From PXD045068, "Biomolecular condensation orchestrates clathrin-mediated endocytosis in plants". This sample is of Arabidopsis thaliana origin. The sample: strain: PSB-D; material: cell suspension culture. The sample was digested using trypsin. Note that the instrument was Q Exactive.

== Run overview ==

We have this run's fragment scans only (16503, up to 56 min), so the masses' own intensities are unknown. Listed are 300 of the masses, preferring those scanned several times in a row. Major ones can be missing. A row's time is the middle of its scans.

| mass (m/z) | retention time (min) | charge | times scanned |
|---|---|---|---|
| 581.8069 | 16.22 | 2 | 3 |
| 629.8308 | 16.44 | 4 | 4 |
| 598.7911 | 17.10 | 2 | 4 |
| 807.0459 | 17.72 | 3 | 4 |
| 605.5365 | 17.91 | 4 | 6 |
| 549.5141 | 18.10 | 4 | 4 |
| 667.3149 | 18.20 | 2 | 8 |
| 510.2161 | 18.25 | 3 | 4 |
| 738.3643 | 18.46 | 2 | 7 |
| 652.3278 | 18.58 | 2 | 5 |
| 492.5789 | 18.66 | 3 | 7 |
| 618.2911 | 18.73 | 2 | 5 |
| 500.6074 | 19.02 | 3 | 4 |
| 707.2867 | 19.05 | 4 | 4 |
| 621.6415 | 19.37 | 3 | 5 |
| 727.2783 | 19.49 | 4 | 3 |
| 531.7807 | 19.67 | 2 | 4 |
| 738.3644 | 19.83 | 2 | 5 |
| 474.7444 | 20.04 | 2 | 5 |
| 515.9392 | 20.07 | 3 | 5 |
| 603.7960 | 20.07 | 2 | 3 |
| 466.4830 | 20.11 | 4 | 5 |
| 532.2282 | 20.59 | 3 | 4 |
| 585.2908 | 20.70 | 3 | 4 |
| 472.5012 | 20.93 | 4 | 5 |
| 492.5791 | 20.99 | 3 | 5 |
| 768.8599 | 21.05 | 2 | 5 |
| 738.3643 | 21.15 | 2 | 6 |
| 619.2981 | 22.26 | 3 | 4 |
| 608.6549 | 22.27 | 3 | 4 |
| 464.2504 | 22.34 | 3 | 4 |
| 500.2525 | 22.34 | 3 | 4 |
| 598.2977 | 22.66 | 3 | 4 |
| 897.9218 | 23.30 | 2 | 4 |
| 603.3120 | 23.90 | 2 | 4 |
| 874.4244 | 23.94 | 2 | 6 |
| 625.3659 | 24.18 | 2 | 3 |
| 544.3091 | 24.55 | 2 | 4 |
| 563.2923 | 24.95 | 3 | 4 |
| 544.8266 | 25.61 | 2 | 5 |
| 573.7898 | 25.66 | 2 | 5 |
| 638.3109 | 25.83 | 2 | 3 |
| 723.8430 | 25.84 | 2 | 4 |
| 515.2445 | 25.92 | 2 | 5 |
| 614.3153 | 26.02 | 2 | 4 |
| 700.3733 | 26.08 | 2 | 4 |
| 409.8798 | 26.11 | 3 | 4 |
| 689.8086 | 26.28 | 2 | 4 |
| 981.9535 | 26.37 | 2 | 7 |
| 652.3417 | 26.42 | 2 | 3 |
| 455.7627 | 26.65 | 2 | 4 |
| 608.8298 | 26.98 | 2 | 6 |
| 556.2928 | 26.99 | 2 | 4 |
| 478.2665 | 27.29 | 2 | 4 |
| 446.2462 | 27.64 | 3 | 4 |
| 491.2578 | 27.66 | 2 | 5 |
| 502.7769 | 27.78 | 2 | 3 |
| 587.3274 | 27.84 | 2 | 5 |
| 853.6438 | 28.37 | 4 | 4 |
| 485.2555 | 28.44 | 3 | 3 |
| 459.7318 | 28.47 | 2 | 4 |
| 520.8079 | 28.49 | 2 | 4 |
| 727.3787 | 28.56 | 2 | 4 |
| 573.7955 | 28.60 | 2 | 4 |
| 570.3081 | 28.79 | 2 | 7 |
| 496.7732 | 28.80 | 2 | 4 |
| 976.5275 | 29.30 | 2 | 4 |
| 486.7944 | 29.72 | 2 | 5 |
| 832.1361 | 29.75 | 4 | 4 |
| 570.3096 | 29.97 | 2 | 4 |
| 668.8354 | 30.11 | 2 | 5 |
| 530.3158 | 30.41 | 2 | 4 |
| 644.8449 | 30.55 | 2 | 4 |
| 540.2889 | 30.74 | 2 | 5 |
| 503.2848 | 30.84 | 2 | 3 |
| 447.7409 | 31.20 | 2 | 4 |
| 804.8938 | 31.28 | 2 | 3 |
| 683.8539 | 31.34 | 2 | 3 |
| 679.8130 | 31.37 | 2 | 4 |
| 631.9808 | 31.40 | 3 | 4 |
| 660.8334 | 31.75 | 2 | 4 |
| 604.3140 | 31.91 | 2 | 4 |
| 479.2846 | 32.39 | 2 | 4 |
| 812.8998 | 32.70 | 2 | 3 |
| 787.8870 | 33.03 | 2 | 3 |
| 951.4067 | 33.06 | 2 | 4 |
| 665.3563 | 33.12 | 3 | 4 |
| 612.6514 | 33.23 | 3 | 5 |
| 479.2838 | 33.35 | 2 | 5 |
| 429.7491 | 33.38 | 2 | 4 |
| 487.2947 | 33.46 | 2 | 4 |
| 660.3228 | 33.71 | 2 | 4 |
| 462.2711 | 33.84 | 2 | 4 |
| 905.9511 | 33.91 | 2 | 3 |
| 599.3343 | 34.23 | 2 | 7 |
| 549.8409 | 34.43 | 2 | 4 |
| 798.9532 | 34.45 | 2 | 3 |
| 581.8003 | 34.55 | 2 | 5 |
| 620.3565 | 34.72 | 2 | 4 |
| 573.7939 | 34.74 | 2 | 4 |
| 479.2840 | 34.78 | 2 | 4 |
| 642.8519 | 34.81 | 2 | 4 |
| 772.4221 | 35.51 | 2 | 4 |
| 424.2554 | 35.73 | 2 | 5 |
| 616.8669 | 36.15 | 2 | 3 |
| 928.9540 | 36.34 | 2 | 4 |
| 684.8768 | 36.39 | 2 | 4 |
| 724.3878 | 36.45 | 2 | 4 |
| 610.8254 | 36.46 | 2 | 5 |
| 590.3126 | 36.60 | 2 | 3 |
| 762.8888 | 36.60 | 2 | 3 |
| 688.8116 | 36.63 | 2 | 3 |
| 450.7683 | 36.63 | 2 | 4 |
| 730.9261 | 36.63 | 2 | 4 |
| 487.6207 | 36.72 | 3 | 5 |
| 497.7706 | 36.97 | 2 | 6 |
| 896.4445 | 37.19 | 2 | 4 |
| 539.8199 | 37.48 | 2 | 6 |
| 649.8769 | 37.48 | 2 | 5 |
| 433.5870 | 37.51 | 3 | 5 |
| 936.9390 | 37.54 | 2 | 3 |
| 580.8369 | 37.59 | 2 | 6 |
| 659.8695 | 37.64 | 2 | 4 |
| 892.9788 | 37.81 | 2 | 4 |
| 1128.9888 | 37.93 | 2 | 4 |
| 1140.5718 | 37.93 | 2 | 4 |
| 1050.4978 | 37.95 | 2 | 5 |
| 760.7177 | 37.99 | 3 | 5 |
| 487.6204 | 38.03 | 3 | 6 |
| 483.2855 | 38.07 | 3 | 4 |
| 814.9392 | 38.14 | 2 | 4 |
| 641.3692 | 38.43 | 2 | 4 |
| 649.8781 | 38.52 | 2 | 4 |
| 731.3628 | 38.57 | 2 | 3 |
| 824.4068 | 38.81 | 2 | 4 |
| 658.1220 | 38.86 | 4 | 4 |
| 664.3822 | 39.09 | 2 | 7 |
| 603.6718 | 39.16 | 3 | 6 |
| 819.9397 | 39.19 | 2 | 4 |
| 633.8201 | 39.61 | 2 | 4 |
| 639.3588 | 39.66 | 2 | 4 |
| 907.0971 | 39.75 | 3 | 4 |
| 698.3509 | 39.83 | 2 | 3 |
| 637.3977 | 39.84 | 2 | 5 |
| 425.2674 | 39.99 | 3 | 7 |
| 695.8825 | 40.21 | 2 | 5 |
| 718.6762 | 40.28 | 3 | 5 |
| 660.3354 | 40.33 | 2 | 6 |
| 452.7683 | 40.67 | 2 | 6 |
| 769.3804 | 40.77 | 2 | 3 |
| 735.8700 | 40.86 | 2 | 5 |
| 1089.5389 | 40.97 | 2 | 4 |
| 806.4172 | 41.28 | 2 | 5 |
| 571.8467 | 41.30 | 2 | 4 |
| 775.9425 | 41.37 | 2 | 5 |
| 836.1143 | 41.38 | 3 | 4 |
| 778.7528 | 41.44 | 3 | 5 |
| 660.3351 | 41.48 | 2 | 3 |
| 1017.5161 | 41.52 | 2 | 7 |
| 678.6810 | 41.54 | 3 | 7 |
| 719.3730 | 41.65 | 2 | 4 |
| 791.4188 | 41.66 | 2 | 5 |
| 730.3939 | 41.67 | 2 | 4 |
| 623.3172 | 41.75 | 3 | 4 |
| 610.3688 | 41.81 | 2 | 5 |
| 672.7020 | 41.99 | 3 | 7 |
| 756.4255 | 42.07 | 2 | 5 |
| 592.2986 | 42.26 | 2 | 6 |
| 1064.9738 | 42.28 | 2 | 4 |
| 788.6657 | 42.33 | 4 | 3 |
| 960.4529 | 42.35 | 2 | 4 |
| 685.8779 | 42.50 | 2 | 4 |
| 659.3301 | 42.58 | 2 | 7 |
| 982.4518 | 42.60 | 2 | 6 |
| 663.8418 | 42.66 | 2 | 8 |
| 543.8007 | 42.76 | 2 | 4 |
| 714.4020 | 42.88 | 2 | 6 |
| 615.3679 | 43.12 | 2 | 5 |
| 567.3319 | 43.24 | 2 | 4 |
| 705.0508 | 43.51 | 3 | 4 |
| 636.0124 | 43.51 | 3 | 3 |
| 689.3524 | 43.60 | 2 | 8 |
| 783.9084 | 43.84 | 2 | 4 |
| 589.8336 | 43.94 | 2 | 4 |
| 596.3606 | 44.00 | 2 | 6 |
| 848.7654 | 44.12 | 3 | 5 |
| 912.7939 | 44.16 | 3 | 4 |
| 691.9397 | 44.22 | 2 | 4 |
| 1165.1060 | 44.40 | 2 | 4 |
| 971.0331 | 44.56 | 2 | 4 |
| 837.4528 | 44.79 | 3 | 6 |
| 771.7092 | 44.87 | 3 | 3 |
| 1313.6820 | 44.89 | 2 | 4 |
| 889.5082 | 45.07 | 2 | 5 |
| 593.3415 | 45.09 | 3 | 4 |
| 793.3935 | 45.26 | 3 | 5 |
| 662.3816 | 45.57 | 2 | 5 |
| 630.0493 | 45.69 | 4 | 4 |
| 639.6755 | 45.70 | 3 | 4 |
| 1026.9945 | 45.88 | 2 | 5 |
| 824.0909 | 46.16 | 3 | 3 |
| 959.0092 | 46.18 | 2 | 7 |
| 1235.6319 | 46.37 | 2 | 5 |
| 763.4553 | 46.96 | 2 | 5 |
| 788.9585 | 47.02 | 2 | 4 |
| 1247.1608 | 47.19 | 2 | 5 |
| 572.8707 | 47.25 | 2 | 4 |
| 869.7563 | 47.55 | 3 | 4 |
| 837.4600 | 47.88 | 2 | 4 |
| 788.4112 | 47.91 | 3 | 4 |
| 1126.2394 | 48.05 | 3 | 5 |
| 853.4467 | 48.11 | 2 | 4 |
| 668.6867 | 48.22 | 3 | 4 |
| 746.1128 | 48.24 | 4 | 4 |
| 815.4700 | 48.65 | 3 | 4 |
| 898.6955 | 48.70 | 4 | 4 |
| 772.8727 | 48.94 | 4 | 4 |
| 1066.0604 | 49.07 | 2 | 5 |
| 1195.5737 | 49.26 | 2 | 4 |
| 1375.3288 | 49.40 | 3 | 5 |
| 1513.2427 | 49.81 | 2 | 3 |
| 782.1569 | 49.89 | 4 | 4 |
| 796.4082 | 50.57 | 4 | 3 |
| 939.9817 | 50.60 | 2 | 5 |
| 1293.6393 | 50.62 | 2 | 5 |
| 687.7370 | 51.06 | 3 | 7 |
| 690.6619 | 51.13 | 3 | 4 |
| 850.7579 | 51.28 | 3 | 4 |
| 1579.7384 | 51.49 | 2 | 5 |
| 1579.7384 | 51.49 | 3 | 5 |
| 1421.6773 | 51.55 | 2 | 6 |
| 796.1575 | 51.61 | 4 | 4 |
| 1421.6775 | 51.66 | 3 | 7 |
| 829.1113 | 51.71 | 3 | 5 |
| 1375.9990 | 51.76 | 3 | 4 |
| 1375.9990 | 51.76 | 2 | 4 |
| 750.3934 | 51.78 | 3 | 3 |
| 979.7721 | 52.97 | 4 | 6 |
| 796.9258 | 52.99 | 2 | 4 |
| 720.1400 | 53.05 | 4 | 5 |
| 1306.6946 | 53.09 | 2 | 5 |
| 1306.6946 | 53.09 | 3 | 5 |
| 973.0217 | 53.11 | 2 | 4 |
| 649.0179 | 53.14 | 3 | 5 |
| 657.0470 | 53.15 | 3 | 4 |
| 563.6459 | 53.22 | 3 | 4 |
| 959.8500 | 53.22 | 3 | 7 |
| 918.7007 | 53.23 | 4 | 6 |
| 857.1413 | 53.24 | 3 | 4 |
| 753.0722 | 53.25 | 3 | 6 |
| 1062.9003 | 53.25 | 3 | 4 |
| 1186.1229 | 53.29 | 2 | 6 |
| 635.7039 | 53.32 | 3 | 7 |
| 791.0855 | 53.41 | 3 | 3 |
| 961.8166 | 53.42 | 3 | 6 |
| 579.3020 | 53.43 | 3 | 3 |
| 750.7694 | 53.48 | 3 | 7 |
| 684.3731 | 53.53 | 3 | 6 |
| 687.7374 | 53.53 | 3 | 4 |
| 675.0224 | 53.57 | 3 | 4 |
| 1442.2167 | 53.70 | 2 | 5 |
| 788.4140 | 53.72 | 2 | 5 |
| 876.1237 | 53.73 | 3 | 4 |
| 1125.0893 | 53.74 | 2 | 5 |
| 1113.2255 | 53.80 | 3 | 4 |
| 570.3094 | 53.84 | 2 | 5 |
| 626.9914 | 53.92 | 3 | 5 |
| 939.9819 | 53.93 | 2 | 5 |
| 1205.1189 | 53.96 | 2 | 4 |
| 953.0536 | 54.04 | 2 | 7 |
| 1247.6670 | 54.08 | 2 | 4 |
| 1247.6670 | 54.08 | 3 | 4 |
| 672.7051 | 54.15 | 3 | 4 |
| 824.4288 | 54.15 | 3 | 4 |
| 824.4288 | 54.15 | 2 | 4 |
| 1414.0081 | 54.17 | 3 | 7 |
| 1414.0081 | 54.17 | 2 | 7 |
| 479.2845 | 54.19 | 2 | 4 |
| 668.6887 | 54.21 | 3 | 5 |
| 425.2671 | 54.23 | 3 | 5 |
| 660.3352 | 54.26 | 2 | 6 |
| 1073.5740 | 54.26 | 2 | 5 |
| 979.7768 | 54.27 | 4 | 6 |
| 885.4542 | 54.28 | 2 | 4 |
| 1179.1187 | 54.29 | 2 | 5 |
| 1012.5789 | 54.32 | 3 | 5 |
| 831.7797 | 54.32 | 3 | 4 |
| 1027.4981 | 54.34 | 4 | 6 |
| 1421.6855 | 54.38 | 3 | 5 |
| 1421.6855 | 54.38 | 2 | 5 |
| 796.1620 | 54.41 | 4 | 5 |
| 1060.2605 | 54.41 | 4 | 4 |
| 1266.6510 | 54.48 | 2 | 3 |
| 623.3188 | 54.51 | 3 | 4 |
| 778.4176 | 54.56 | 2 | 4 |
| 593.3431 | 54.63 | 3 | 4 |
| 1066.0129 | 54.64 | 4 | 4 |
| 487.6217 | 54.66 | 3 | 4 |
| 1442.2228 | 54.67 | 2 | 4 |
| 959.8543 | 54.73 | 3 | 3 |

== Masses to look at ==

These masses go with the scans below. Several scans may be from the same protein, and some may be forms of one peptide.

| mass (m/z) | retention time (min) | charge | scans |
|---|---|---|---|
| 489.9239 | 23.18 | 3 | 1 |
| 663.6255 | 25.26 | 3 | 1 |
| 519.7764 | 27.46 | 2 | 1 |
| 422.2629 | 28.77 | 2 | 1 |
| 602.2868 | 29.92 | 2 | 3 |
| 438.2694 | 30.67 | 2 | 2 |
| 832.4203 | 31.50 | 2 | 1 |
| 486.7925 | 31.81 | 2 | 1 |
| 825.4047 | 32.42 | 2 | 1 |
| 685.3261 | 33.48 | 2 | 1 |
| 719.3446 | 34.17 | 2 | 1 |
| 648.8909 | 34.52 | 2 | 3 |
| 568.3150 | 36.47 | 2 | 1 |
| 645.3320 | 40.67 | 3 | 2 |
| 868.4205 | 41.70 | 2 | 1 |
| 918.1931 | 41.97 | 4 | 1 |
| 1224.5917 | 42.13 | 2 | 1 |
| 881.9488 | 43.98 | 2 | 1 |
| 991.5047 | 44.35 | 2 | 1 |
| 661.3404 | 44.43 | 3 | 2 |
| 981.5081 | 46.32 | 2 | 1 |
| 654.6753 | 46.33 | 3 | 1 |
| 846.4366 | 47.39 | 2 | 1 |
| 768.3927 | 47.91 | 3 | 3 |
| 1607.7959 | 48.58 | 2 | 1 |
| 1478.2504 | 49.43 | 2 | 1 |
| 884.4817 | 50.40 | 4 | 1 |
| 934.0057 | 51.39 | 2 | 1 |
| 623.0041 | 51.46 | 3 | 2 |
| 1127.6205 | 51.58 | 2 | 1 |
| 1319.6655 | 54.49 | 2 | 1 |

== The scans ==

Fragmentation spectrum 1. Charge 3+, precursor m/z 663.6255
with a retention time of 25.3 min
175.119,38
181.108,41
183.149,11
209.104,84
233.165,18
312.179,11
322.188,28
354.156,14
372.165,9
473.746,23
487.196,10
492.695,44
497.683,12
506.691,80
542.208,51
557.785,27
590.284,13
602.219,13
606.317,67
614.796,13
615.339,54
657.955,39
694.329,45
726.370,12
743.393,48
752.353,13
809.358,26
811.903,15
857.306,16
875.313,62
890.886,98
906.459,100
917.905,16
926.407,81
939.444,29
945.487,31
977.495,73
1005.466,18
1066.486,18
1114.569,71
Ranking:
#1 HAYDDGTDHAYQGFVHR (0.99)
Protein: Probable RNA helicase SDE3 (SDE3, Q8GYD9)
Marked peaks:
y1+ 175.119
a2+ 181.108
b2+ 209.104
y2+ 312.179
b3-H2O+ 354.156
b3+ 372.165
b4+ 487.196
b9-H2O++ 497.683
b9++ 506.691
b10++ 542.208
y9++ 557.785
b5+ 602.219
y5+ 615.339
p-NH3+++ 657.955
y12++ 694.329
y6-NH3+ 726.370
y6+ 743.393
y14++ 809.358
b8-H2O+ 857.306
b8+ 875.313
y15++ 890.886
y7+ 906.459
y16-NH3++ 917.905
y16++ 926.407
y8+ 977.495
y9+ 1114.569

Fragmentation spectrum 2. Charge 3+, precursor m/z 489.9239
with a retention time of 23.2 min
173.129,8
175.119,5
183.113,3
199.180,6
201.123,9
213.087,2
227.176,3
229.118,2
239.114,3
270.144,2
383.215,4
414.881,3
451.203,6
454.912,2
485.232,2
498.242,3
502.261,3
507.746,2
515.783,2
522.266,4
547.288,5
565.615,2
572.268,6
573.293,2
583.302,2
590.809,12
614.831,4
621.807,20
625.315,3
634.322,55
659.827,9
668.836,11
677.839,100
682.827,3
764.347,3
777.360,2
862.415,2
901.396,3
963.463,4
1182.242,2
Ranking:
#1 ISSSLTSNRPYSR (0.99)
Protein: Probable RNA helicase SDE3 (SDE3, Q8GYD9)
Marked peaks:
a2+ 173.129
y1+ 175.119
b2-H2O+ 183.113
b2+ 201.123
b3-H2O+ 270.144
y4+ 522.266
y9++ 547.288
y10++ 590.809
y11-H2O++ 625.315
y11++ 634.322
y12-H2O++ 668.836
y12++ 677.839
y7-NH3+ 862.415
y8-NH3+ 963.463

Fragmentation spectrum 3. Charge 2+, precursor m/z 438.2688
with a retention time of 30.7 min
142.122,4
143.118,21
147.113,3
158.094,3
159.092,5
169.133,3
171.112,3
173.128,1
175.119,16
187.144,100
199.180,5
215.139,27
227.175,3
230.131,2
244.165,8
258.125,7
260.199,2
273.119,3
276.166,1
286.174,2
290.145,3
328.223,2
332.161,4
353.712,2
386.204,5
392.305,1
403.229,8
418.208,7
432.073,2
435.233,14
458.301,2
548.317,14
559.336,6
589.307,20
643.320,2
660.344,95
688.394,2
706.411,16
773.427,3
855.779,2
Ranking:
#1 TLILPYR (0.90)
Protein: Retinal-binding protein (TOPTELOMERE.1, F4K7W6)
Marked peaks:
y1-NH3+ 158.094
y1+ 175.119
a2+ 187.144
int(LI-CO) 199.180
b2+ 215.139
int(LI) 227.175
b3+ 328.223
y3-NH3+ 418.208
y3+ 435.233
y4+ 548.317

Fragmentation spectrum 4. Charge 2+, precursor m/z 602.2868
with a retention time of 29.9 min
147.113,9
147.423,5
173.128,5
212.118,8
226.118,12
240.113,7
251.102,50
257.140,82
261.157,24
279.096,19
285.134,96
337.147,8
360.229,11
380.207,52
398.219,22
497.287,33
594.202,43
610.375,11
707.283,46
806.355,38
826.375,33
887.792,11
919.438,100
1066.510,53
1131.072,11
Ranking:
#1 HFVMTFM(ox)FK (0.25)
#2 HFVM(ox)TFMFK (0.15)
Protein: DUF577 domain-containing protein (At5g37470, A0A1P8B9F4), if the peptide is right
Marked peaks, assuming the first:
y1+ 147.113
a2+ 257.140
b2+ 285.134
y7+ 919.438
y8+ 1066.510

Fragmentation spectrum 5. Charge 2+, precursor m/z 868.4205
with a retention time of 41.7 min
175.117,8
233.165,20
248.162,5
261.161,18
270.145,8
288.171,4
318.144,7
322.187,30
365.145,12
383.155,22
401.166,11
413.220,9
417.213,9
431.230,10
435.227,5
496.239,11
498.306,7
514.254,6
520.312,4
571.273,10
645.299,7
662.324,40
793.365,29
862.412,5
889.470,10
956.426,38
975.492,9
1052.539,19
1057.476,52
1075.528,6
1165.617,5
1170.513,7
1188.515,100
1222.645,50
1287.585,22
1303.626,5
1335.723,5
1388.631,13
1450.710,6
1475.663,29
Ranking:
#1 IFSTVMTYMPQDFR (0.90)
Protein: Retinal-binding protein (TOPTELOMERE.1, F4K7W6)
Marked peaks:
y1+ 175.117
a2+ 233.165
b2+ 261.161
y2+ 322.187
b4-H2O+ 431.230
y5-NH3+ 645.299
y5+ 662.324
y6+ 793.365
y7+ 956.426
y8+ 1057.476
y9-H2O+ 1170.513
y9+ 1188.515
y10+ 1287.585
y11+ 1388.631
y12+ 1475.663

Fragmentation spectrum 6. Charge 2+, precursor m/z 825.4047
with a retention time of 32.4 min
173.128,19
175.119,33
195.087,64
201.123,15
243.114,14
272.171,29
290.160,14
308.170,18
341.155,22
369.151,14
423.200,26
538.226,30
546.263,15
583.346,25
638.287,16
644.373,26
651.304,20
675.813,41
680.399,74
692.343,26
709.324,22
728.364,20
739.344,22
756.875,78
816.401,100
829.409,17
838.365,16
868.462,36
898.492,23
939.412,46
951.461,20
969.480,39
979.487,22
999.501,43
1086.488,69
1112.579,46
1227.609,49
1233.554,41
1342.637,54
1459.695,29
Ranking:
#1 HGLDDLMSHQLVER (0.99)
Protein: Pantothenate kinase 2 (PANK2, Q8L5Y9)
Marked peaks:
y1+ 175.119
b2+ 195.087
b3-H2O+ 290.160
b3+ 308.170
b4+ 423.200
b5+ 538.226
y5+ 644.373
b6+ 651.304
y12++ 728.364
y13++ 756.875
p-H2O++ 816.401
y7+ 868.462
y8+ 999.501
y9+ 1112.579
y10+ 1227.609
y11+ 1342.637

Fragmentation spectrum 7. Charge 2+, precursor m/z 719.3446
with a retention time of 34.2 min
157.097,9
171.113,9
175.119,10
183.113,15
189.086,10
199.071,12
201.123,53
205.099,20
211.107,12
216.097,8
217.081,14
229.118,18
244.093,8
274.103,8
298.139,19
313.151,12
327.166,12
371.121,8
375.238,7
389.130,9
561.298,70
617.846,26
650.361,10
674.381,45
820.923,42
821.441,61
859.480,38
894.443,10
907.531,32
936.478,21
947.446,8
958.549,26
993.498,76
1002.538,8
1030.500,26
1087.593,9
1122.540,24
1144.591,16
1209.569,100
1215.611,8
Ranking:
#1 EVSEGDFLGEVTR (0.99)
Protein: Thioredoxin domain-containing protein PLP3B (PLP3B, Q8LCV1) (or a close relative)
Marked peaks:
int(LG) 171.113
y1+ 175.119
int(SE-CO) 189.086
int(SE-H2O) 199.071
a2+ 201.123
b2-H2O+ 211.107
int(SE) 217.081
b2+ 229.118
int(SEG) 274.103
b3-H2O+ 298.139
y3+ 375.238
int(SEGD) 389.130
y5+ 561.298
y6+ 674.381
y8+ 936.478
y9+ 993.498
y10+ 1122.540
y11+ 1209.569

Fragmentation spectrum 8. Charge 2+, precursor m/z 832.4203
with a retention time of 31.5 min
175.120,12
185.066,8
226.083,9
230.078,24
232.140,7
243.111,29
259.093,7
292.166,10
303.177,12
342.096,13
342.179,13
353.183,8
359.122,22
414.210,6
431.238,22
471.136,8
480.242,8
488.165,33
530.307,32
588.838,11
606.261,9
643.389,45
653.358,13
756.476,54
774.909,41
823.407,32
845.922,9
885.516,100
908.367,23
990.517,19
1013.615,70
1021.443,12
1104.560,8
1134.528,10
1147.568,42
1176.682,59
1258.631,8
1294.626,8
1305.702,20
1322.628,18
Ranking:
#1 DNEEYKEIIVQAGR (0.99)
Protein: Retinal-binding protein (TOPTELOMERE.1, F4K7W6)
Marked peaks:
y1+ 175.120
b2+ 230.078
y2+ 232.140
int(EE) 259.093
int(YK) 292.166
y3+ 303.177
b3-NH3+ 342.096
b3+ 359.122
y4-NH3+ 414.210
y4+ 431.238
b4-NH3+ 471.136
b4+ 488.165
y5+ 530.307
y10++ 588.838
y6+ 643.389
y11++ 653.358
y7+ 756.476
y13++ 774.909
p-H2O++ 823.407
y8+ 885.516
b7+ 908.367
y9+ 1013.615
b8+ 1021.443
b9+ 1134.528
y10+ 1176.682
y11+ 1305.702

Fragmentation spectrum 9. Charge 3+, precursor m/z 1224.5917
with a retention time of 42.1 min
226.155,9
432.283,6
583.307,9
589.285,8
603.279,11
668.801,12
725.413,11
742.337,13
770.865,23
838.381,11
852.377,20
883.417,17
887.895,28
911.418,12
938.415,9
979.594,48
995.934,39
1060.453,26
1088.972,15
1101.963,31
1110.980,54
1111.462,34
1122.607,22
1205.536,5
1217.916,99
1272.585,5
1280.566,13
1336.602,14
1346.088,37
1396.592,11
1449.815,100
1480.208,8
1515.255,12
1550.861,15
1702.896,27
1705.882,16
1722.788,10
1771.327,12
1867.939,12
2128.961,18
Ranking:
#1 KPEEVGAGDQGHMFGYATDETPELMPLTHVLATK via the M+2 peak (0.98)
Protein: S-adenosylmethionine synthase 4 (METK4, Q9LUT2)
Marked peaks:
b2+ 226.155
y4+ 432.283
b5+ 583.307
b12++ 603.279
b13++ 668.801
y13++ 725.413
b14++ 742.337
b16++ 852.377
b9+ 883.417
b17++ 887.895
b18++ 938.415
y9+ 979.594
b19++ 995.934
b20++ 1060.453
b21-H2O++ 1101.963
b21++ 1110.980
p-H2O+++ 1217.916
b24++ 1280.566
b13+ 1336.602
b25++ 1346.088
y13+ 1449.815
y27++ 1480.208
y14+ 1550.861
y32++ 1722.788
y33++ 1771.327

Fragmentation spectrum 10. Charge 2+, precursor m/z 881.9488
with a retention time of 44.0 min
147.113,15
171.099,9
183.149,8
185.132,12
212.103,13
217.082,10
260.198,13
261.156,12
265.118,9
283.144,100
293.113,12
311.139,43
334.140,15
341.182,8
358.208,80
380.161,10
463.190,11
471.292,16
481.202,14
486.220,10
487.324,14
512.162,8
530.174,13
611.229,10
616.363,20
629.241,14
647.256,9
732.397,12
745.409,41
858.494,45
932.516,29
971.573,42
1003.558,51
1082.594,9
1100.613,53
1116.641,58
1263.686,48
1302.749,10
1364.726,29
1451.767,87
Ranking:
#1 EDTDSVLASLNFLPNK (0.99)
Protein: Probable RNA helicase SDE3 (SDE3, Q8GYD9)
Marked peaks:
y1+ 147.113
a2+ 217.082
y2+ 261.156
y3-NH3+ 341.182
y3+ 358.208
y4+ 471.292
b5-H2O+ 530.174
b6-H2O+ 629.241
b6+ 647.256
y6+ 732.397
y8+ 932.516
y9+ 1003.558
y10+ 1116.641
y12+ 1302.749
Probably co-isolated: FYSTYELLEENIIK/2 at m/z 881.45, with y2+ 260.198, b2+ 311.139, y4+ 487.324, y5+ 616.363, y6+ 745.409, y7+ 858.494, y8+ 971.573, y9+ 1100.613, y10+ 1263.686, y11+ 1364.726, y12+ 1451.767

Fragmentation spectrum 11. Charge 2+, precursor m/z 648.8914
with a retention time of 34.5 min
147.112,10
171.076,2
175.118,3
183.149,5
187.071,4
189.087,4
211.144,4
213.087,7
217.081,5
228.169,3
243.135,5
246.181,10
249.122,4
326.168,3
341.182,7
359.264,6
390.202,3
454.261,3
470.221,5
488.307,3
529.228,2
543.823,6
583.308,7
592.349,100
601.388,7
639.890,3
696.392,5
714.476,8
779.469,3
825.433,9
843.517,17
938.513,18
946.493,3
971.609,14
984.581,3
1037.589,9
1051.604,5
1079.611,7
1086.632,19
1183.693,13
Ranking:
#1 IPDKEILEIVK (0.99)
Protein: S-adenosylmethionine synthase 4 (METK4, Q9LUT2)
Marked peaks:
y1+ 147.112
a2+ 183.149
b2+ 211.144
int(PD) 213.087
y2-H2O+ 228.169
int(EI) 243.135
y2+ 246.181
b3+ 326.168
int(PDK) 341.182
y3+ 359.264
b4+ 454.261
int(PDKE) 470.221
y4+ 488.307
y9++ 543.823
b5+ 583.308
y10++ 592.349
y5+ 601.388
p-H2O++ 639.890
b6+ 696.392
y6+ 714.476
y7+ 843.517
b8+ 938.513
y8+ 971.609
b9+ 1051.604
y9+ 1086.632
y10+ 1183.693

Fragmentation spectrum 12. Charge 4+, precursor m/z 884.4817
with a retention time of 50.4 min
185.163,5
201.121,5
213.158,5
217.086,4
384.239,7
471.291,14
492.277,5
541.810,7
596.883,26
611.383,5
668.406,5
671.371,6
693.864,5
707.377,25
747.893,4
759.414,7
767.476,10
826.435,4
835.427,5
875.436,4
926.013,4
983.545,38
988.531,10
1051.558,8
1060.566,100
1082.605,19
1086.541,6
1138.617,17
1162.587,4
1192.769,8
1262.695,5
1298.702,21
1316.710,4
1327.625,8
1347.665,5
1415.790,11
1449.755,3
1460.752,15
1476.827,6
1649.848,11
Ranking:
#1 RLVEIGVTDVFSVPGDFNLTLLDHLIAEPNLK (0.90)
Protein: Pyruvate decarboxylase 2 (PDC2, Q9FFT4)
Marked peaks:
int(LV-CO) 185.163
int(VT) 201.121
int(LV) 213.158
b7++ 384.239
y4+ 471.291
b9++ 492.277
b10++ 541.810
b5+ 611.383
b6+ 668.406
y6+ 671.371
y19+++ 707.377
b7+ 767.476
y16++ 926.013
b9+ 983.545
y19-H2O++ 1051.558
y19++ 1060.566
b10+ 1082.605
y11+ 1262.695
b12-H2O+ 1298.702
b12+ 1316.710
b13+ 1415.790
y13+ 1476.827

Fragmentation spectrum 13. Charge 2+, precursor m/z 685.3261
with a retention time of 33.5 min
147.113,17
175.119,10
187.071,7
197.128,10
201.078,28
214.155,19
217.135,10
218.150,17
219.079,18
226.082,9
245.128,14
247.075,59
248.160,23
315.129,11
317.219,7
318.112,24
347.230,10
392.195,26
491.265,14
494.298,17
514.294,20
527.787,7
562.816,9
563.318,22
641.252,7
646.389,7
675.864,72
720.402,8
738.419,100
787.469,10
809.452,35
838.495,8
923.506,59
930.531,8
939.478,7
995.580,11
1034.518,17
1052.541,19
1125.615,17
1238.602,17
Ranking:
#1 MDAENAPFFVTK (0.99)
Protein: Thioredoxin domain-containing protein PLP3B (PLP3B, Q8LCV1)
Marked peaks:
y1+ 147.113
int(DA) 187.071
int(PF-CO) 217.135
a2+ 219.079
int(PF) 245.128
b2+ 247.075
y2+ 248.160
int(AEN) 315.129
b3+ 318.112
y3+ 347.230
int(PFF) 392.195
int(PFFV) 491.265
y4+ 494.298
y6-H2O+ 720.402
y6+ 738.419
y7+ 809.452
y8+ 923.506
y9+ 1052.541
y11+ 1238.602

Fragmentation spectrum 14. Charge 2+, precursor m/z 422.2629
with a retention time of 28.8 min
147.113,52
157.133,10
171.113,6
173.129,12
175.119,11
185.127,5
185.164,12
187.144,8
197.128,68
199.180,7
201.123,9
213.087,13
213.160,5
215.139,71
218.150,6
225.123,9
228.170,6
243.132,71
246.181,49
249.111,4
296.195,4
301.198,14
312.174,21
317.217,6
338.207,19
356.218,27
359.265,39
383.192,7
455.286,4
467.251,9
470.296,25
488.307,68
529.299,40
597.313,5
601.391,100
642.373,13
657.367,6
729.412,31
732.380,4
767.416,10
Against scan 11, this peptide measures about 453.26 Da lighter. The peaks in common include scan 11's y1+, y2+, y3+, y4+ and y5+. Moved by the same mass: scan 11's b6+ to 243.132 (b2+ here).
Ranking:
#1 EILEIVK (0.98)
Protein: S-adenosylmethionine synthase 4 (METK4, Q9LUT2) (or a close relative)
Marked peaks:
y1+ 147.113
int(IV-CO) 185.164
int(IV) 213.160
a2+ 215.139
b2-H2O+ 225.123
y2-H2O+ 228.170
b2+ 243.132
y2+ 246.181
y5++ 301.198
b3-H2O+ 338.207
b3+ 356.218
y3+ 359.265
int(LEIV) 455.286
b4-H2O+ 467.251
y4-H2O+ 470.296
y4+ 488.307
y5+ 601.391

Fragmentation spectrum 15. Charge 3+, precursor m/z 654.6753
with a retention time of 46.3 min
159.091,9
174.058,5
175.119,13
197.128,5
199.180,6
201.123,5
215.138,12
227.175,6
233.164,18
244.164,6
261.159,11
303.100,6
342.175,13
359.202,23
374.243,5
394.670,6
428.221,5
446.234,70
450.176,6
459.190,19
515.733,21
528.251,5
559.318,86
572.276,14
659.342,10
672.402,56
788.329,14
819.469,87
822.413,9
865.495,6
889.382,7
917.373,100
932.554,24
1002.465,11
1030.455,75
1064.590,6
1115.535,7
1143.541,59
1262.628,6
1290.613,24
Ranking:
#1 NREQMEEILFLLSPSR (0.99)
Protein: Retinal-binding protein (TOPTELOMERE.1, F4K7W6)
Marked peaks:
y1+ 175.119
int(IL-CO) 199.180
int(LS) 201.123
int(IL) 227.175
int(LF-CO) 233.164
int(LF) 261.159
y3-NH3+ 342.175
y3+ 359.202
int(ILF) 374.243
b6++ 394.670
y4-H2O+ 428.221
y4+ 446.234
b7++ 459.190
b8++ 515.733
b4+ 528.251
y5+ 559.318
b9++ 572.276
y6+ 672.402
b6+ 788.329
y7+ 819.469
a7+ 889.382
b7+ 917.373
y8+ 932.554
a8+ 1002.465
b8+ 1030.455
b9+ 1143.541
b10+ 1290.613

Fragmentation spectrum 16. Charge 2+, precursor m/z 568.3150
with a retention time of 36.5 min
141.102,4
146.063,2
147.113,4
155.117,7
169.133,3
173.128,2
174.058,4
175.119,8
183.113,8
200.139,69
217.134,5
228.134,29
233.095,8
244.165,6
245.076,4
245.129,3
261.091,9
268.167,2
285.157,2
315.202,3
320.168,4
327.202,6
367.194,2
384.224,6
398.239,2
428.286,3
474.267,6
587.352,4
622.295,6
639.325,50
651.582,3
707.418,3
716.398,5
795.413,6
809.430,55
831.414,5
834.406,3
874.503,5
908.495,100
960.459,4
Ranking:
#1 NIVGIPFGYR (0.99)
Protein: ATP-dependent 6-phosphofructokinase 5, chloroplastic (PFK5, Q8VYN6)
Marked peaks:
y1+ 175.119
a2+ 200.139
int(PF-CO) 217.134
b2+ 228.134
int(PF) 245.129
int(GIP) 268.167
y5++ 320.168
b3+ 327.202
b4-NH3+ 367.194
b4+ 384.224
y5-NH3+ 622.295
y5+ 639.325
y7+ 809.430
y8+ 908.495

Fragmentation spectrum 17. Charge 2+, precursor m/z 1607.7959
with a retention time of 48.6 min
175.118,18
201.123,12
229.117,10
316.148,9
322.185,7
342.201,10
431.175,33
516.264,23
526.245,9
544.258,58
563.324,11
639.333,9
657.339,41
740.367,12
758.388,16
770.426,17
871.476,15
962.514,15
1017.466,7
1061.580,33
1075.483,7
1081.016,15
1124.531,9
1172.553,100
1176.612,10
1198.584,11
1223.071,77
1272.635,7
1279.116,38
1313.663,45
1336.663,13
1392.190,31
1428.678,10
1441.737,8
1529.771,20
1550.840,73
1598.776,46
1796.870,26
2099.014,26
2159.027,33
Ranking:
#1 DLSDIIITPSPVMFQEDHDVWNVQLFR (0.99)
Protein: Phospholipase D alpha 1 (PLDALPHA1, Q38882)
Marked peaks:
y1+ 175.118
a2+ 201.123
b2+ 229.117
b3+ 316.148
y2+ 322.185
int(DII) 342.201
b4+ 431.175
a5+ 516.264
b5-H2O+ 526.245
b5+ 544.258
y4+ 563.324
b6-H2O+ 639.333
b6+ 657.339
b7+ 770.426
b8+ 871.476
y7+ 962.514
y8+ 1061.580
y19++ 1172.553
y9+ 1176.612
y20++ 1223.071
y10+ 1313.663
y11+ 1428.678
b14+ 1529.771
p-H2O++ 1598.776

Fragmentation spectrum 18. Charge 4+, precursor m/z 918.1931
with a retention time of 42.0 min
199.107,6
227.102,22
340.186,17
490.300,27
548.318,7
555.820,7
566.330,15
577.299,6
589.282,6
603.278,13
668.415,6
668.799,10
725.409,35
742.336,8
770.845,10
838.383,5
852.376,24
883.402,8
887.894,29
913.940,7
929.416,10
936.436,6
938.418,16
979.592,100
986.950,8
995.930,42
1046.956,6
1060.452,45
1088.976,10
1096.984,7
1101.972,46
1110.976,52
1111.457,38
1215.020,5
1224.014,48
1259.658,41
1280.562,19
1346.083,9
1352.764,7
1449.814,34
Ranking:
#1 KPEEVGAGDQGHMFGYATDETPELMPLTHVLATK (0.55)
#2 KPEDIGAGDQGHMFGYATDETPELMPLTHVLATK (0.30)
Protein: S-adenosylmethionine synthase 4 (METK4, Q9LUT2), if the peptide is right
Marked peaks, assuming the first:
int(TP) 199.107
int(PE) 227.102
int(PEL) 340.186
y9++ 490.300
int(PLTHV) 548.318
y10++ 555.820
b12++ 603.278
y6+ 668.415
b13++ 668.799
y13++ 725.409
b14++ 742.336
b15++ 770.845
b16++ 852.376
b17++ 887.894
p-NH3++++ 913.940
b18-H2O++ 929.416
b18++ 938.418
y9+ 979.592
b19++ 995.930
b20++ 1060.452
b21-H2O++ 1101.972
b21++ 1110.976
b23-H2O++ 1215.020
b23++ 1224.014
b24++ 1280.562
b25++ 1346.083
y12+ 1352.764
y13+ 1449.814

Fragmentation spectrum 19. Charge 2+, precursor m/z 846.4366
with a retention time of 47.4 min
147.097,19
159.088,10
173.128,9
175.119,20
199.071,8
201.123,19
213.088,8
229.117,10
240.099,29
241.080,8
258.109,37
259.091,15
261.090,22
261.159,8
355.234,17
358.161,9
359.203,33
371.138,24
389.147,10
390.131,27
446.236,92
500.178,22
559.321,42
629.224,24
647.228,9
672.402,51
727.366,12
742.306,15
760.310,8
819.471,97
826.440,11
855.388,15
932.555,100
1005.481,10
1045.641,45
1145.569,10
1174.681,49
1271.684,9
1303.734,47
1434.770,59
Compared with scan 15, this peptide measures about 270.15 Da lighter. The peaks in common include scan 15's y1+, y3+, y4+, y5+, y6+, y7+ and y8+. Moved by the same mass: that scan's b4+ to 258.109 (b2+ here), b7+ to 647.228 (b5+ here), b8+ to 760.310 (b6+ here).
Ranking:
#1 EQMEEILFLLSPSR (0.99)
Protein: Retinal-binding protein (TOPTELOMERE.1, F4K7W6)
Marked peaks:
int(LS-CO) 173.128
y1+ 175.119
int(LS) 201.123
b2-H2O+ 240.099
b2-NH3+ 241.080
b2+ 258.109
int(EE) 259.091
int(ME) 261.090
int(LF) 261.159
y3+ 359.203
b3-H2O+ 371.138
b3+ 389.147
int(MEE) 390.131
y4+ 446.236
b4-H2O+ 500.178
y5+ 559.321
b5-H2O+ 629.224
b5+ 647.228
y6+ 672.402
b6-H2O+ 742.306
b6+ 760.310
y7+ 819.471
b7-H2O+ 855.388
y8+ 932.555
y9+ 1045.641
y10+ 1174.681
y11+ 1303.734
y12+ 1434.770

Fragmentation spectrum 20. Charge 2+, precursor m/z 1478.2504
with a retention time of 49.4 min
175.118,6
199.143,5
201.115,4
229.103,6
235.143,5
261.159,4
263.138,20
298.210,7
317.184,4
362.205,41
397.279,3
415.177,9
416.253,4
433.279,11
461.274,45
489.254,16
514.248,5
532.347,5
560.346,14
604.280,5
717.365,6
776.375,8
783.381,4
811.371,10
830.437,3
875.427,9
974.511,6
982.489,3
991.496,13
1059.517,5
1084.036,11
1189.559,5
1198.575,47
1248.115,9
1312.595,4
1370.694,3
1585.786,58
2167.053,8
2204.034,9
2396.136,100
Ranking:
#1 VYVVVPMWPEGLPESGSVQAILDWQR (0.90)
Protein: Phospholipase D alpha 1 (PLDALPHA1, Q38882)
Marked peaks:
y1+ 175.118
int(VV) 199.143
a2+ 235.143
b2+ 263.138
int(VVV) 298.210
b3+ 362.205
int(PMW) 415.177
a4+ 433.279
b4+ 461.274
y3+ 489.254
int(VPMW) 514.248
a5+ 532.347
b5+ 560.346
y4+ 604.280
y5+ 717.365
b8+ 974.511
y18-H2O++ 982.489
y18++ 991.496
y21++ 1198.575
y22++ 1248.115
y14+ 1585.786
y21+ 2396.136

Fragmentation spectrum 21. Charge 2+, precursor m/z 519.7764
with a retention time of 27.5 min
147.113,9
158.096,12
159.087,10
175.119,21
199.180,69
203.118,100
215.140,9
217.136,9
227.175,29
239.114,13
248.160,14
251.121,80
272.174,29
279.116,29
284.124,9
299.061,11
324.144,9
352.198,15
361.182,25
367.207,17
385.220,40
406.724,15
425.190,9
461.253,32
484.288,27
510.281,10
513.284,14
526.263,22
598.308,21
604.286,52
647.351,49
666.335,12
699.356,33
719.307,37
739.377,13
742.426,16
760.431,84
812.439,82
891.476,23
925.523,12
Ranking:
#1 FMIYVHTK (0.99)
Protein: Phospholipase D alpha 1 (PLDALPHA1, Q38882) (or a close relative)
Marked peaks:
y1+ 147.113
y2+ 248.160
a2+ 251.121
b2+ 279.116
y3-H2O+ 367.207
y3+ 385.220
y4+ 484.288
int(IYVH) 513.284
y5+ 647.351
y6-H2O+ 742.426
y6+ 760.431
y7+ 891.476
Probably co-isolated: LLLTHWQK/2 at m/z 519.81, with b2+ 227.175, y3+ 461.253, y4+ 598.308, y5+ 699.356, y6+ 812.439, y7+ 925.523

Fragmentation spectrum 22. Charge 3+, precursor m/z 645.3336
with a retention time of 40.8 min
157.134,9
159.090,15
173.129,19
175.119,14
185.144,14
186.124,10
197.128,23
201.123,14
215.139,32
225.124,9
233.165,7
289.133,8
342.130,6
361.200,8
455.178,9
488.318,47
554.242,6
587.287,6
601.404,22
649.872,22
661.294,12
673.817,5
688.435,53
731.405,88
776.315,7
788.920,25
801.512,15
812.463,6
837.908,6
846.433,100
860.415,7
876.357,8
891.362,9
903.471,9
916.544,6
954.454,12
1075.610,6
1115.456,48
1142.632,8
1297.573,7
Ranking:
#1 ELDDYRPEDISLSLLR (0.99)
Protein: Pantothenate kinase 2 (PANK2, Q8L5Y9)
Marked peaks:
int(IS-CO) 173.129
y1+ 175.119
int(IS) 201.123
a2+ 215.139
b2-H2O+ 225.124
int(PED) 342.130
b4-H2O+ 455.178
y4+ 488.318
y5+ 601.404
y11++ 649.872
y6+ 688.435
y12++ 731.405
y13++ 788.920
y7+ 801.512
y14-NH3++ 837.908
y14++ 846.433
y8+ 916.544
b9-H2O+ 1115.456
y10+ 1142.632

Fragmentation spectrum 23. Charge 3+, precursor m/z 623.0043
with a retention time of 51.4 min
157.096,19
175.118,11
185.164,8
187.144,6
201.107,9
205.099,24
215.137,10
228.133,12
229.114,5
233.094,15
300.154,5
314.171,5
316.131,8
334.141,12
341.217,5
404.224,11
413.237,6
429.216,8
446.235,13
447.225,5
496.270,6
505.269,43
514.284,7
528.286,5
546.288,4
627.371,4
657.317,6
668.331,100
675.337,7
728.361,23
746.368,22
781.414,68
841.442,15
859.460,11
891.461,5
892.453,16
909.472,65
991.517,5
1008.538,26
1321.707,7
Ranking:
#1 TMTLVEAIVQLYTTQR (0.99)
Protein: Probable RNA helicase SDE3 (SDE3, Q8GYD9)
Marked peaks:
y1+ 175.118
int(TL-CO) 187.144
a2+ 205.099
int(TL) 215.137
int(VQ) 228.133
b2+ 233.094
int(VEA) 300.154
int(EAI) 314.171
b3-H2O+ 316.131
b3+ 334.141
int(IVQ) 341.217
y3+ 404.224
int(LVEA) 413.237
b4-H2O+ 429.216
y7-H2O++ 446.235
b4+ 447.225
y4+ 505.269
b5-H2O+ 528.286
b5+ 546.288
b6-H2O+ 657.317
y5+ 668.331
b6+ 675.337
b7-H2O+ 728.361
b7+ 746.368
y6+ 781.414
b8-H2O+ 841.442
b8+ 859.460
y7-H2O+ 891.461
y7-NH3+ 892.453
y7+ 909.472
y8-NH3+ 991.517
y8+ 1008.538
y11+ 1321.707

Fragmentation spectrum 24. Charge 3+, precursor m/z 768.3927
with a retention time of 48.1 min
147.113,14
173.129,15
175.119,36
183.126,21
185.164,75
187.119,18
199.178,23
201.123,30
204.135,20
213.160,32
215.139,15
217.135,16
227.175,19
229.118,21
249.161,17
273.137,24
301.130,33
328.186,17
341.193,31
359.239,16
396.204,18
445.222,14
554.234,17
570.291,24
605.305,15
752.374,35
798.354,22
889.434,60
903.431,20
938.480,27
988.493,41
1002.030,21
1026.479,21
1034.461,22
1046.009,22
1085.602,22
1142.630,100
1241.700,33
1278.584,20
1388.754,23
Ranking:
#1 HYLLLDQGDFLVHFMDIAR (0.90)
Protein: Gamma-tubulin complex component 2 (GCP2, Q9C5H9)
Marked peaks:
y1+ 175.119
a2+ 273.137
b2+ 301.130
y3+ 359.239
b3-H2O+ 396.204
y7++ 445.222
y5+ 605.305
y6+ 752.374
y7+ 889.434
y8+ 988.493
y17++ 1002.030
Probably co-isolated: LVDTNGAGDAFVGGFLSQLVHGK/3 at m/z 768.07, with y1+ 147.113, y2+ 204.135, b2+ 213.160, b3+ 328.186, y3+ 341.193, y10+ 1085.602, y11+ 1142.630, y12+ 1241.700

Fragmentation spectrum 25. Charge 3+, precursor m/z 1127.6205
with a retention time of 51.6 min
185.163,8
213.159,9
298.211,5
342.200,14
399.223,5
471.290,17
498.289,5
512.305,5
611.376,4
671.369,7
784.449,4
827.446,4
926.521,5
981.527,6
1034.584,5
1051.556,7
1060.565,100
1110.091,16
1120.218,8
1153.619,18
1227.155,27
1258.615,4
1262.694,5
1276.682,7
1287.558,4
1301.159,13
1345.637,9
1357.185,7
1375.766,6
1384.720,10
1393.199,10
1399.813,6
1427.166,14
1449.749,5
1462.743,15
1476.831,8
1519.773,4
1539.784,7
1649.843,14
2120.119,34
Ranking:
#1 LVEIGVTDVFSVPGDFNLTLLDHLIAEPNLK via the M+2 peak (0.90)
Protein: Pyruvate decarboxylase 2 (PDC2, Q9FFT4)
Marked peaks:
a2+ 185.163
b2+ 213.159
int(LIA) 298.211
b3+ 342.200
int(VEIG) 399.223
y4+ 471.290
b5+ 512.305
b6+ 611.376
y6+ 671.369
y7+ 784.449
b8+ 827.446
b9+ 926.521
y9+ 1034.584
y19-H2O++ 1051.556
y19++ 1060.565
y20++ 1110.091
y21++ 1153.619
y22++ 1227.155
y11+ 1262.694
y23++ 1276.682
y25++ 1384.720
y13+ 1476.831
y19+ 2120.119

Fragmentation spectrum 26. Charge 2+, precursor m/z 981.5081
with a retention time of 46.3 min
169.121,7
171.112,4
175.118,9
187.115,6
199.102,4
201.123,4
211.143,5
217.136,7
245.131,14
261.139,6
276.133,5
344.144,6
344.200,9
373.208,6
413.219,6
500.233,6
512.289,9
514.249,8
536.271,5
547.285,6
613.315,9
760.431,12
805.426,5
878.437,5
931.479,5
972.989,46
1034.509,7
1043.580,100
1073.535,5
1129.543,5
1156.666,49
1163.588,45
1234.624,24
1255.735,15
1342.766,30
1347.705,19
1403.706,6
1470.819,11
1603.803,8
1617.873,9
Ranking:
#1 NREQMEEILFLLSPSR (0.60)
Protein: Retinal-binding protein (TOPTELOMERE.1, F4K7W6), if the peptide is right
Marked peaks:
y1+ 175.118
p-NH3++ 972.989
y10-H2O+ 1156.666
b11+ 1403.706
b13+ 1603.803
Probably co-isolated: AVIDDVLAPFNLEEISSK/2 at m/z 980.52, with b2+ 171.112, b5+ 514.249, b6+ 613.315, y7+ 805.426, y10+ 1163.588, y11+ 1234.624

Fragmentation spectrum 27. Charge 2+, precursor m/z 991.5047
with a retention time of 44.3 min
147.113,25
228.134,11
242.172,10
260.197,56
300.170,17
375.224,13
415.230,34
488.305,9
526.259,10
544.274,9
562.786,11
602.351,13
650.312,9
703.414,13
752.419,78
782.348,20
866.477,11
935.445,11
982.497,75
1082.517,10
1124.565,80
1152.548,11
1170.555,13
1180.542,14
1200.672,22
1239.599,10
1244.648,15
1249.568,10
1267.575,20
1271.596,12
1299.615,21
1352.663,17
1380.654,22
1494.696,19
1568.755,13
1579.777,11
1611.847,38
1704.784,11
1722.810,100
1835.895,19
Ranking:
#1 ESFDFRPGMISINLDLK (0.99)
Protein: S-adenosylmethionine synthase 4 (METK4, Q9LUT2)
Marked peaks:
y1+ 147.113
int(IN) 228.134
y2+ 260.197
y3+ 375.224
y4+ 488.305
y5+ 602.351
y13++ 752.419
b6+ 782.348
p-H2O++ 982.497
a10+ 1152.548
b10+ 1180.542
y11+ 1200.672
b11-H2O+ 1249.568
b11+ 1267.575
a12+ 1352.663
b12+ 1380.654
b13+ 1494.696
b15-H2O+ 1704.784
b15+ 1722.810
b16+ 1835.895

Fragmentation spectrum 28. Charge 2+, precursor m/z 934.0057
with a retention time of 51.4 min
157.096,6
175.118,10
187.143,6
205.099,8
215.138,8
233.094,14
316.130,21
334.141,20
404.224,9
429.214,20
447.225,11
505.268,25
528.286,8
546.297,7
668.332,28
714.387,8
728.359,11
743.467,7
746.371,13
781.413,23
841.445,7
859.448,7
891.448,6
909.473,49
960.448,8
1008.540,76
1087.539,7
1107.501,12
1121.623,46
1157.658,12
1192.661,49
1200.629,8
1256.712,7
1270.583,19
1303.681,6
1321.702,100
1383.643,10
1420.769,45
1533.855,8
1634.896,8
Same neutral mass as scan 23, at another charge and at about the same time. Recurring here: that scan's y1+, y3+, y4+, y5+, y6+, y7+, y8+ and y11+.
Ranking:
#1 TMTLVEAIVQLYTTQR (0.99)
Protein: Probable RNA helicase SDE3 (SDE3, Q8GYD9)
Marked peaks:
y1+ 175.118
int(TL-CO) 187.143
a2+ 205.099
int(TL) 215.138
b2+ 233.094
b3-H2O+ 316.130
b3+ 334.141
y3+ 404.224
b4-H2O+ 429.214
b4+ 447.225
y4+ 505.268
b5-H2O+ 528.286
b5+ 546.297
y5+ 668.332
b7-H2O+ 728.359
b7+ 746.371
y6+ 781.413
b8-H2O+ 841.445
b8+ 859.448
y7+ 909.473
y8+ 1008.540
y9+ 1121.623
y10+ 1192.661
y11-H2O+ 1303.681
y11+ 1321.702
y12+ 1420.769
y13+ 1533.855
y14+ 1634.896

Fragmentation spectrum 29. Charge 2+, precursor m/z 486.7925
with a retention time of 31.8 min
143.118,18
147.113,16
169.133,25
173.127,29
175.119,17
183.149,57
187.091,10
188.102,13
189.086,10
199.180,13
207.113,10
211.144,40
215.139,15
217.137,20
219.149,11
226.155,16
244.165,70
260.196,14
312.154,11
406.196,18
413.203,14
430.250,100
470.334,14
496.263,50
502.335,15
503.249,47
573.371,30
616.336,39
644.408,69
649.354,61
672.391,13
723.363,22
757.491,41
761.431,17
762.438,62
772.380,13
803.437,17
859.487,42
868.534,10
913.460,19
Ranking:
#1 LPLYEIPK (0.99)
Protein: Probable RNA helicase SDE3 (SDE3, Q8GYD9)
Marked peaks:
y1+ 147.113
a2+ 183.149
b2+ 211.144
y2-H2O+ 226.155
y2+ 244.165
int(LYE) 406.196
y7++ 430.250
int(PLYE) 503.249
b5+ 616.336
y5+ 649.354
y6+ 762.438
y7+ 859.487

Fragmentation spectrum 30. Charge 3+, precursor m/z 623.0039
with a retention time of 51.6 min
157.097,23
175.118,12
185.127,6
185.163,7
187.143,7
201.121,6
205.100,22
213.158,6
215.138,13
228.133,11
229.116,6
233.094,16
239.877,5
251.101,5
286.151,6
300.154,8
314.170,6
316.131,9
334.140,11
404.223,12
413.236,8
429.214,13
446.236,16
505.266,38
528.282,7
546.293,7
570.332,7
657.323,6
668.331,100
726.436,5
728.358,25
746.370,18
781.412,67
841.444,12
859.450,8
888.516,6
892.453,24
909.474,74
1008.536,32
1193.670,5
Same precursor as scan 23 and at about the same time. Recurring here: scan 23's b8+, y1+, y3+, y4+, y5+, y6+, y7+ and y8+.
Ranking:
#1 TMTLVEAIVQLYTTQR (0.99)
Protein: Probable RNA helicase SDE3 (SDE3, Q8GYD9)
Marked peaks:
y1+ 175.118
int(AI) 185.127
int(LV-CO) 185.163
int(TL-CO) 187.143
int(VE-CO) 201.121
a2+ 205.100
int(LV) 213.158
int(TL) 215.138
int(VQ) 228.133
int(VE) 229.116
b2+ 233.094
y2-NH3+ 286.151
int(VEA) 300.154
int(EAI) 314.170
b3-H2O+ 316.131
b3+ 334.140
y3+ 404.223
int(LVEA) 413.236
b4-H2O+ 429.214
y7-H2O++ 446.236
y4+ 505.266
b5-H2O+ 528.282
b5+ 546.293
b6-H2O+ 657.323
y5+ 668.331
b7-H2O+ 728.358
b7+ 746.370
y6+ 781.412
b8-H2O+ 841.444
b8+ 859.450
y7-NH3+ 892.453
y7+ 909.474
y8+ 1008.536

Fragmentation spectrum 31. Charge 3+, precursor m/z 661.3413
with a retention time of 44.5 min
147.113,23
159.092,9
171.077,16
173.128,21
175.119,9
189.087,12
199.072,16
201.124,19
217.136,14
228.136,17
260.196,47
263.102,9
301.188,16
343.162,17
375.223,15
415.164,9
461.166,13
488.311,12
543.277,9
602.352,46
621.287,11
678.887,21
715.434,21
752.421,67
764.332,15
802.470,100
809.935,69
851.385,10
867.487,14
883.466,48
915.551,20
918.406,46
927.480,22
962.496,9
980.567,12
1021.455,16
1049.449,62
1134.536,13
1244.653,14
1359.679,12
The same neutral mass as scan 27, at another charge and at about the same time. Recurring here: that scan's y1+, y2+, y3+, y4+, y5+ and y13++.
Ranking:
#1 ESFDFRPGMISINLDLK (0.99)
Protein: S-adenosylmethionine synthase 4 (METK4, Q9LUT2)
Marked peaks:
y1+ 147.113
int(IS-CO) 173.128
a2+ 189.087
b2-H2O+ 199.072
int(IS) 201.124
int(IN) 228.136
y2+ 260.196
int(FD) 263.102
int(NLD) 343.162
y3+ 375.223
b4-H2O+ 461.166
y4+ 488.311
y5+ 602.352
y12++ 678.887
y6+ 715.434
y13++ 752.421
b6-H2O+ 764.332
y7+ 802.470
y14++ 809.935
y15++ 883.466
y8+ 915.551
b8-H2O+ 918.406
b9-H2O+ 1049.449

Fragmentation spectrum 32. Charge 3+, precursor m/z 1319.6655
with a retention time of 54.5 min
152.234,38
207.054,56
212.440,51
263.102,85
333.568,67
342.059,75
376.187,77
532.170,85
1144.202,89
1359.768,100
Ranking:
#1 DFIYVENQYFLGSSFAWAADGITPEDINALHLIPK via the M+2 peak (0.55)
Protein: Phospholipase D alpha 1 (PLDALPHA1, Q38882), if the peptide is right
Marked peaks:
b2+ 263.102
b3+ 376.187
y12+ 1359.768

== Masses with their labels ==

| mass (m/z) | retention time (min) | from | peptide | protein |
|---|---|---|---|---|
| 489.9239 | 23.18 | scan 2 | ISSSLTSNRPYSR | SDE3 |
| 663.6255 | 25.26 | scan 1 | HAYDDGTDHAYQGFVHR | SDE3 |
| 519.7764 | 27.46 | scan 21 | FMIYVHTK | PLDALPHA1 (or a close relative) |
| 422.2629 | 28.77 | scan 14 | EILEIVK | METK4 (or a close relative) |
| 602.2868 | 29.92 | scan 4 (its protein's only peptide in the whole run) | HFVMTFM(ox)FK (only a guess) | DUF577 domain-containing protein (A0A1P8B9F4), if the peptide is right (rests on one peptide) |
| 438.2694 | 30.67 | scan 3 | TLILPYR | TOPTELOMERE.1 |
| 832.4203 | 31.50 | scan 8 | DNEEYKEIIVQAGR | TOPTELOMERE.1 |
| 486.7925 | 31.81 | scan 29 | LPLYEIPK | SDE3 |
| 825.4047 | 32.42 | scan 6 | HGLDDLMSHQLVER | PANK2 |
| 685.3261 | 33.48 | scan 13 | MDAENAPFFVTK | PLP3B |
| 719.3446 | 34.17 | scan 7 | EVSEGDFLGEVTR | PLP3B (or a close relative) |
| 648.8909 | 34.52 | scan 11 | IPDKEILEIVK | METK4 |
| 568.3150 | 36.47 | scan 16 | NIVGIPFGYR | PFK5 |
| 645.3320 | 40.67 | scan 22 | ELDDYRPEDISLSLLR | PANK2 |
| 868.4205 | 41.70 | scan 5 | IFSTVMTYMPQDFR | TOPTELOMERE.1 |
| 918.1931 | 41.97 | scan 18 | KPEEVGAGDQGHMFGYATDETPELMPLTHVLATK (uncertain) | METK4, if the peptide is right |
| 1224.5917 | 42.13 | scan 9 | KPEEVGAGDQGHMFGYATDETPELMPLTHVLATK via the M+2 peak | METK4 |
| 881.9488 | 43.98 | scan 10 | EDTDSVLASLNFLPNK | SDE3 |
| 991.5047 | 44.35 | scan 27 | ESFDFRPGMISINLDLK | METK4 |
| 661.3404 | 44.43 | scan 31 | ESFDFRPGMISINLDLK | METK4 |
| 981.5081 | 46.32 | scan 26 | NREQMEEILFLLSPSR (uncertain) | TOPTELOMERE.1, if the peptide is right |
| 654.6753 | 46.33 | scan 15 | NREQMEEILFLLSPSR | TOPTELOMERE.1 |
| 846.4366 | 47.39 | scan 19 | EQMEEILFLLSPSR | TOPTELOMERE.1 |
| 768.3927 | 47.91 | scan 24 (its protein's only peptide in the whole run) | HYLLLDQGDFLVHFMDIAR | GCP2 (rests on one peptide) |
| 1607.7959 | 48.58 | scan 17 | DLSDIIITPSPVMFQEDHDVWNVQLFR | PLDALPHA1 |
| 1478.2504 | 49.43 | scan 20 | VYVVVPMWPEGLPESGSVQAILDWQR | PLDALPHA1 |
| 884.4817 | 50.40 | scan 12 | RLVEIGVTDVFSVPGDFNLTLLDHLIAEPNLK | PDC2 |
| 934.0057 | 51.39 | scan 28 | TMTLVEAIVQLYTTQR | SDE3 |
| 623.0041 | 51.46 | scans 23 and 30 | TMTLVEAIVQLYTTQR | SDE3 |
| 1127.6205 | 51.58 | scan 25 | LVEIGVTDVFSVPGDFNLTLLDHLIAEPNLK via the M+2 peak | PDC2 |
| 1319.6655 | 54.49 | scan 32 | DFIYVENQYFLGSSFAWAADGITPEDINALHLIPK via the M+2 peak (uncertain) | PLDALPHA1, if the peptide is right |

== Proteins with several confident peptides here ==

- Scans 1, 2, 10, 23, 28, 29 and 30: 5 peptides of Probable RNA helicase SDE3 (SDE3, Q8GYD9). These scans cover residues 170-182, 214-221, 305-321, 428-443 and 645-660 of its 1002 residues.
- Scans 3, 5, 8, 15 and 19: 5 peptides of Retinal-binding protein (TOPTELOMERE.1, F4K7W6). These scans cover residues 77-92, 137-150, 321-334 and 419-425 of its 479 residues. Scan 26 may belong here too.
- Scans 6 and 22: 2 peptides of Pantothenate kinase 2 (PANK2, Q8L5Y9). These scans cover residues 338-353 and 427-440 of its 901 residues.
- Scans 7 and 13: 2 peptides of Thioredoxin domain-containing protein PLP3B (PLP3B, Q8LCV1). These scans cover residues 88-100 and 138-149 of its 230 residues. 1 of the peptides could also come from a close relative.
- Scans 9, 11, 14, 27 and 31: 4 peptides of S-adenosylmethionine synthase 4 (METK4, Q9LUT2). These scans cover residues 114-147 and 328-355 of its 393 residues. 1 of the peptides could also come from a close relative. Scan 18 may belong here too.
- Scans 12 and 25: 2 peptides of Pyruvate decarboxylase 2 (PDC2, Q9FFT4). These scans cover residues 54-85 of its 607 residues.
- Scans 17, 20 and 21: 3 peptides of Phospholipase D alpha 1 (PLDALPHA1, Q38882). These scans cover residues 442-468, 567-592 and 656-663 of its 810 residues. 1 of the peptides could also come from a close relative. Scan 32 may belong here too.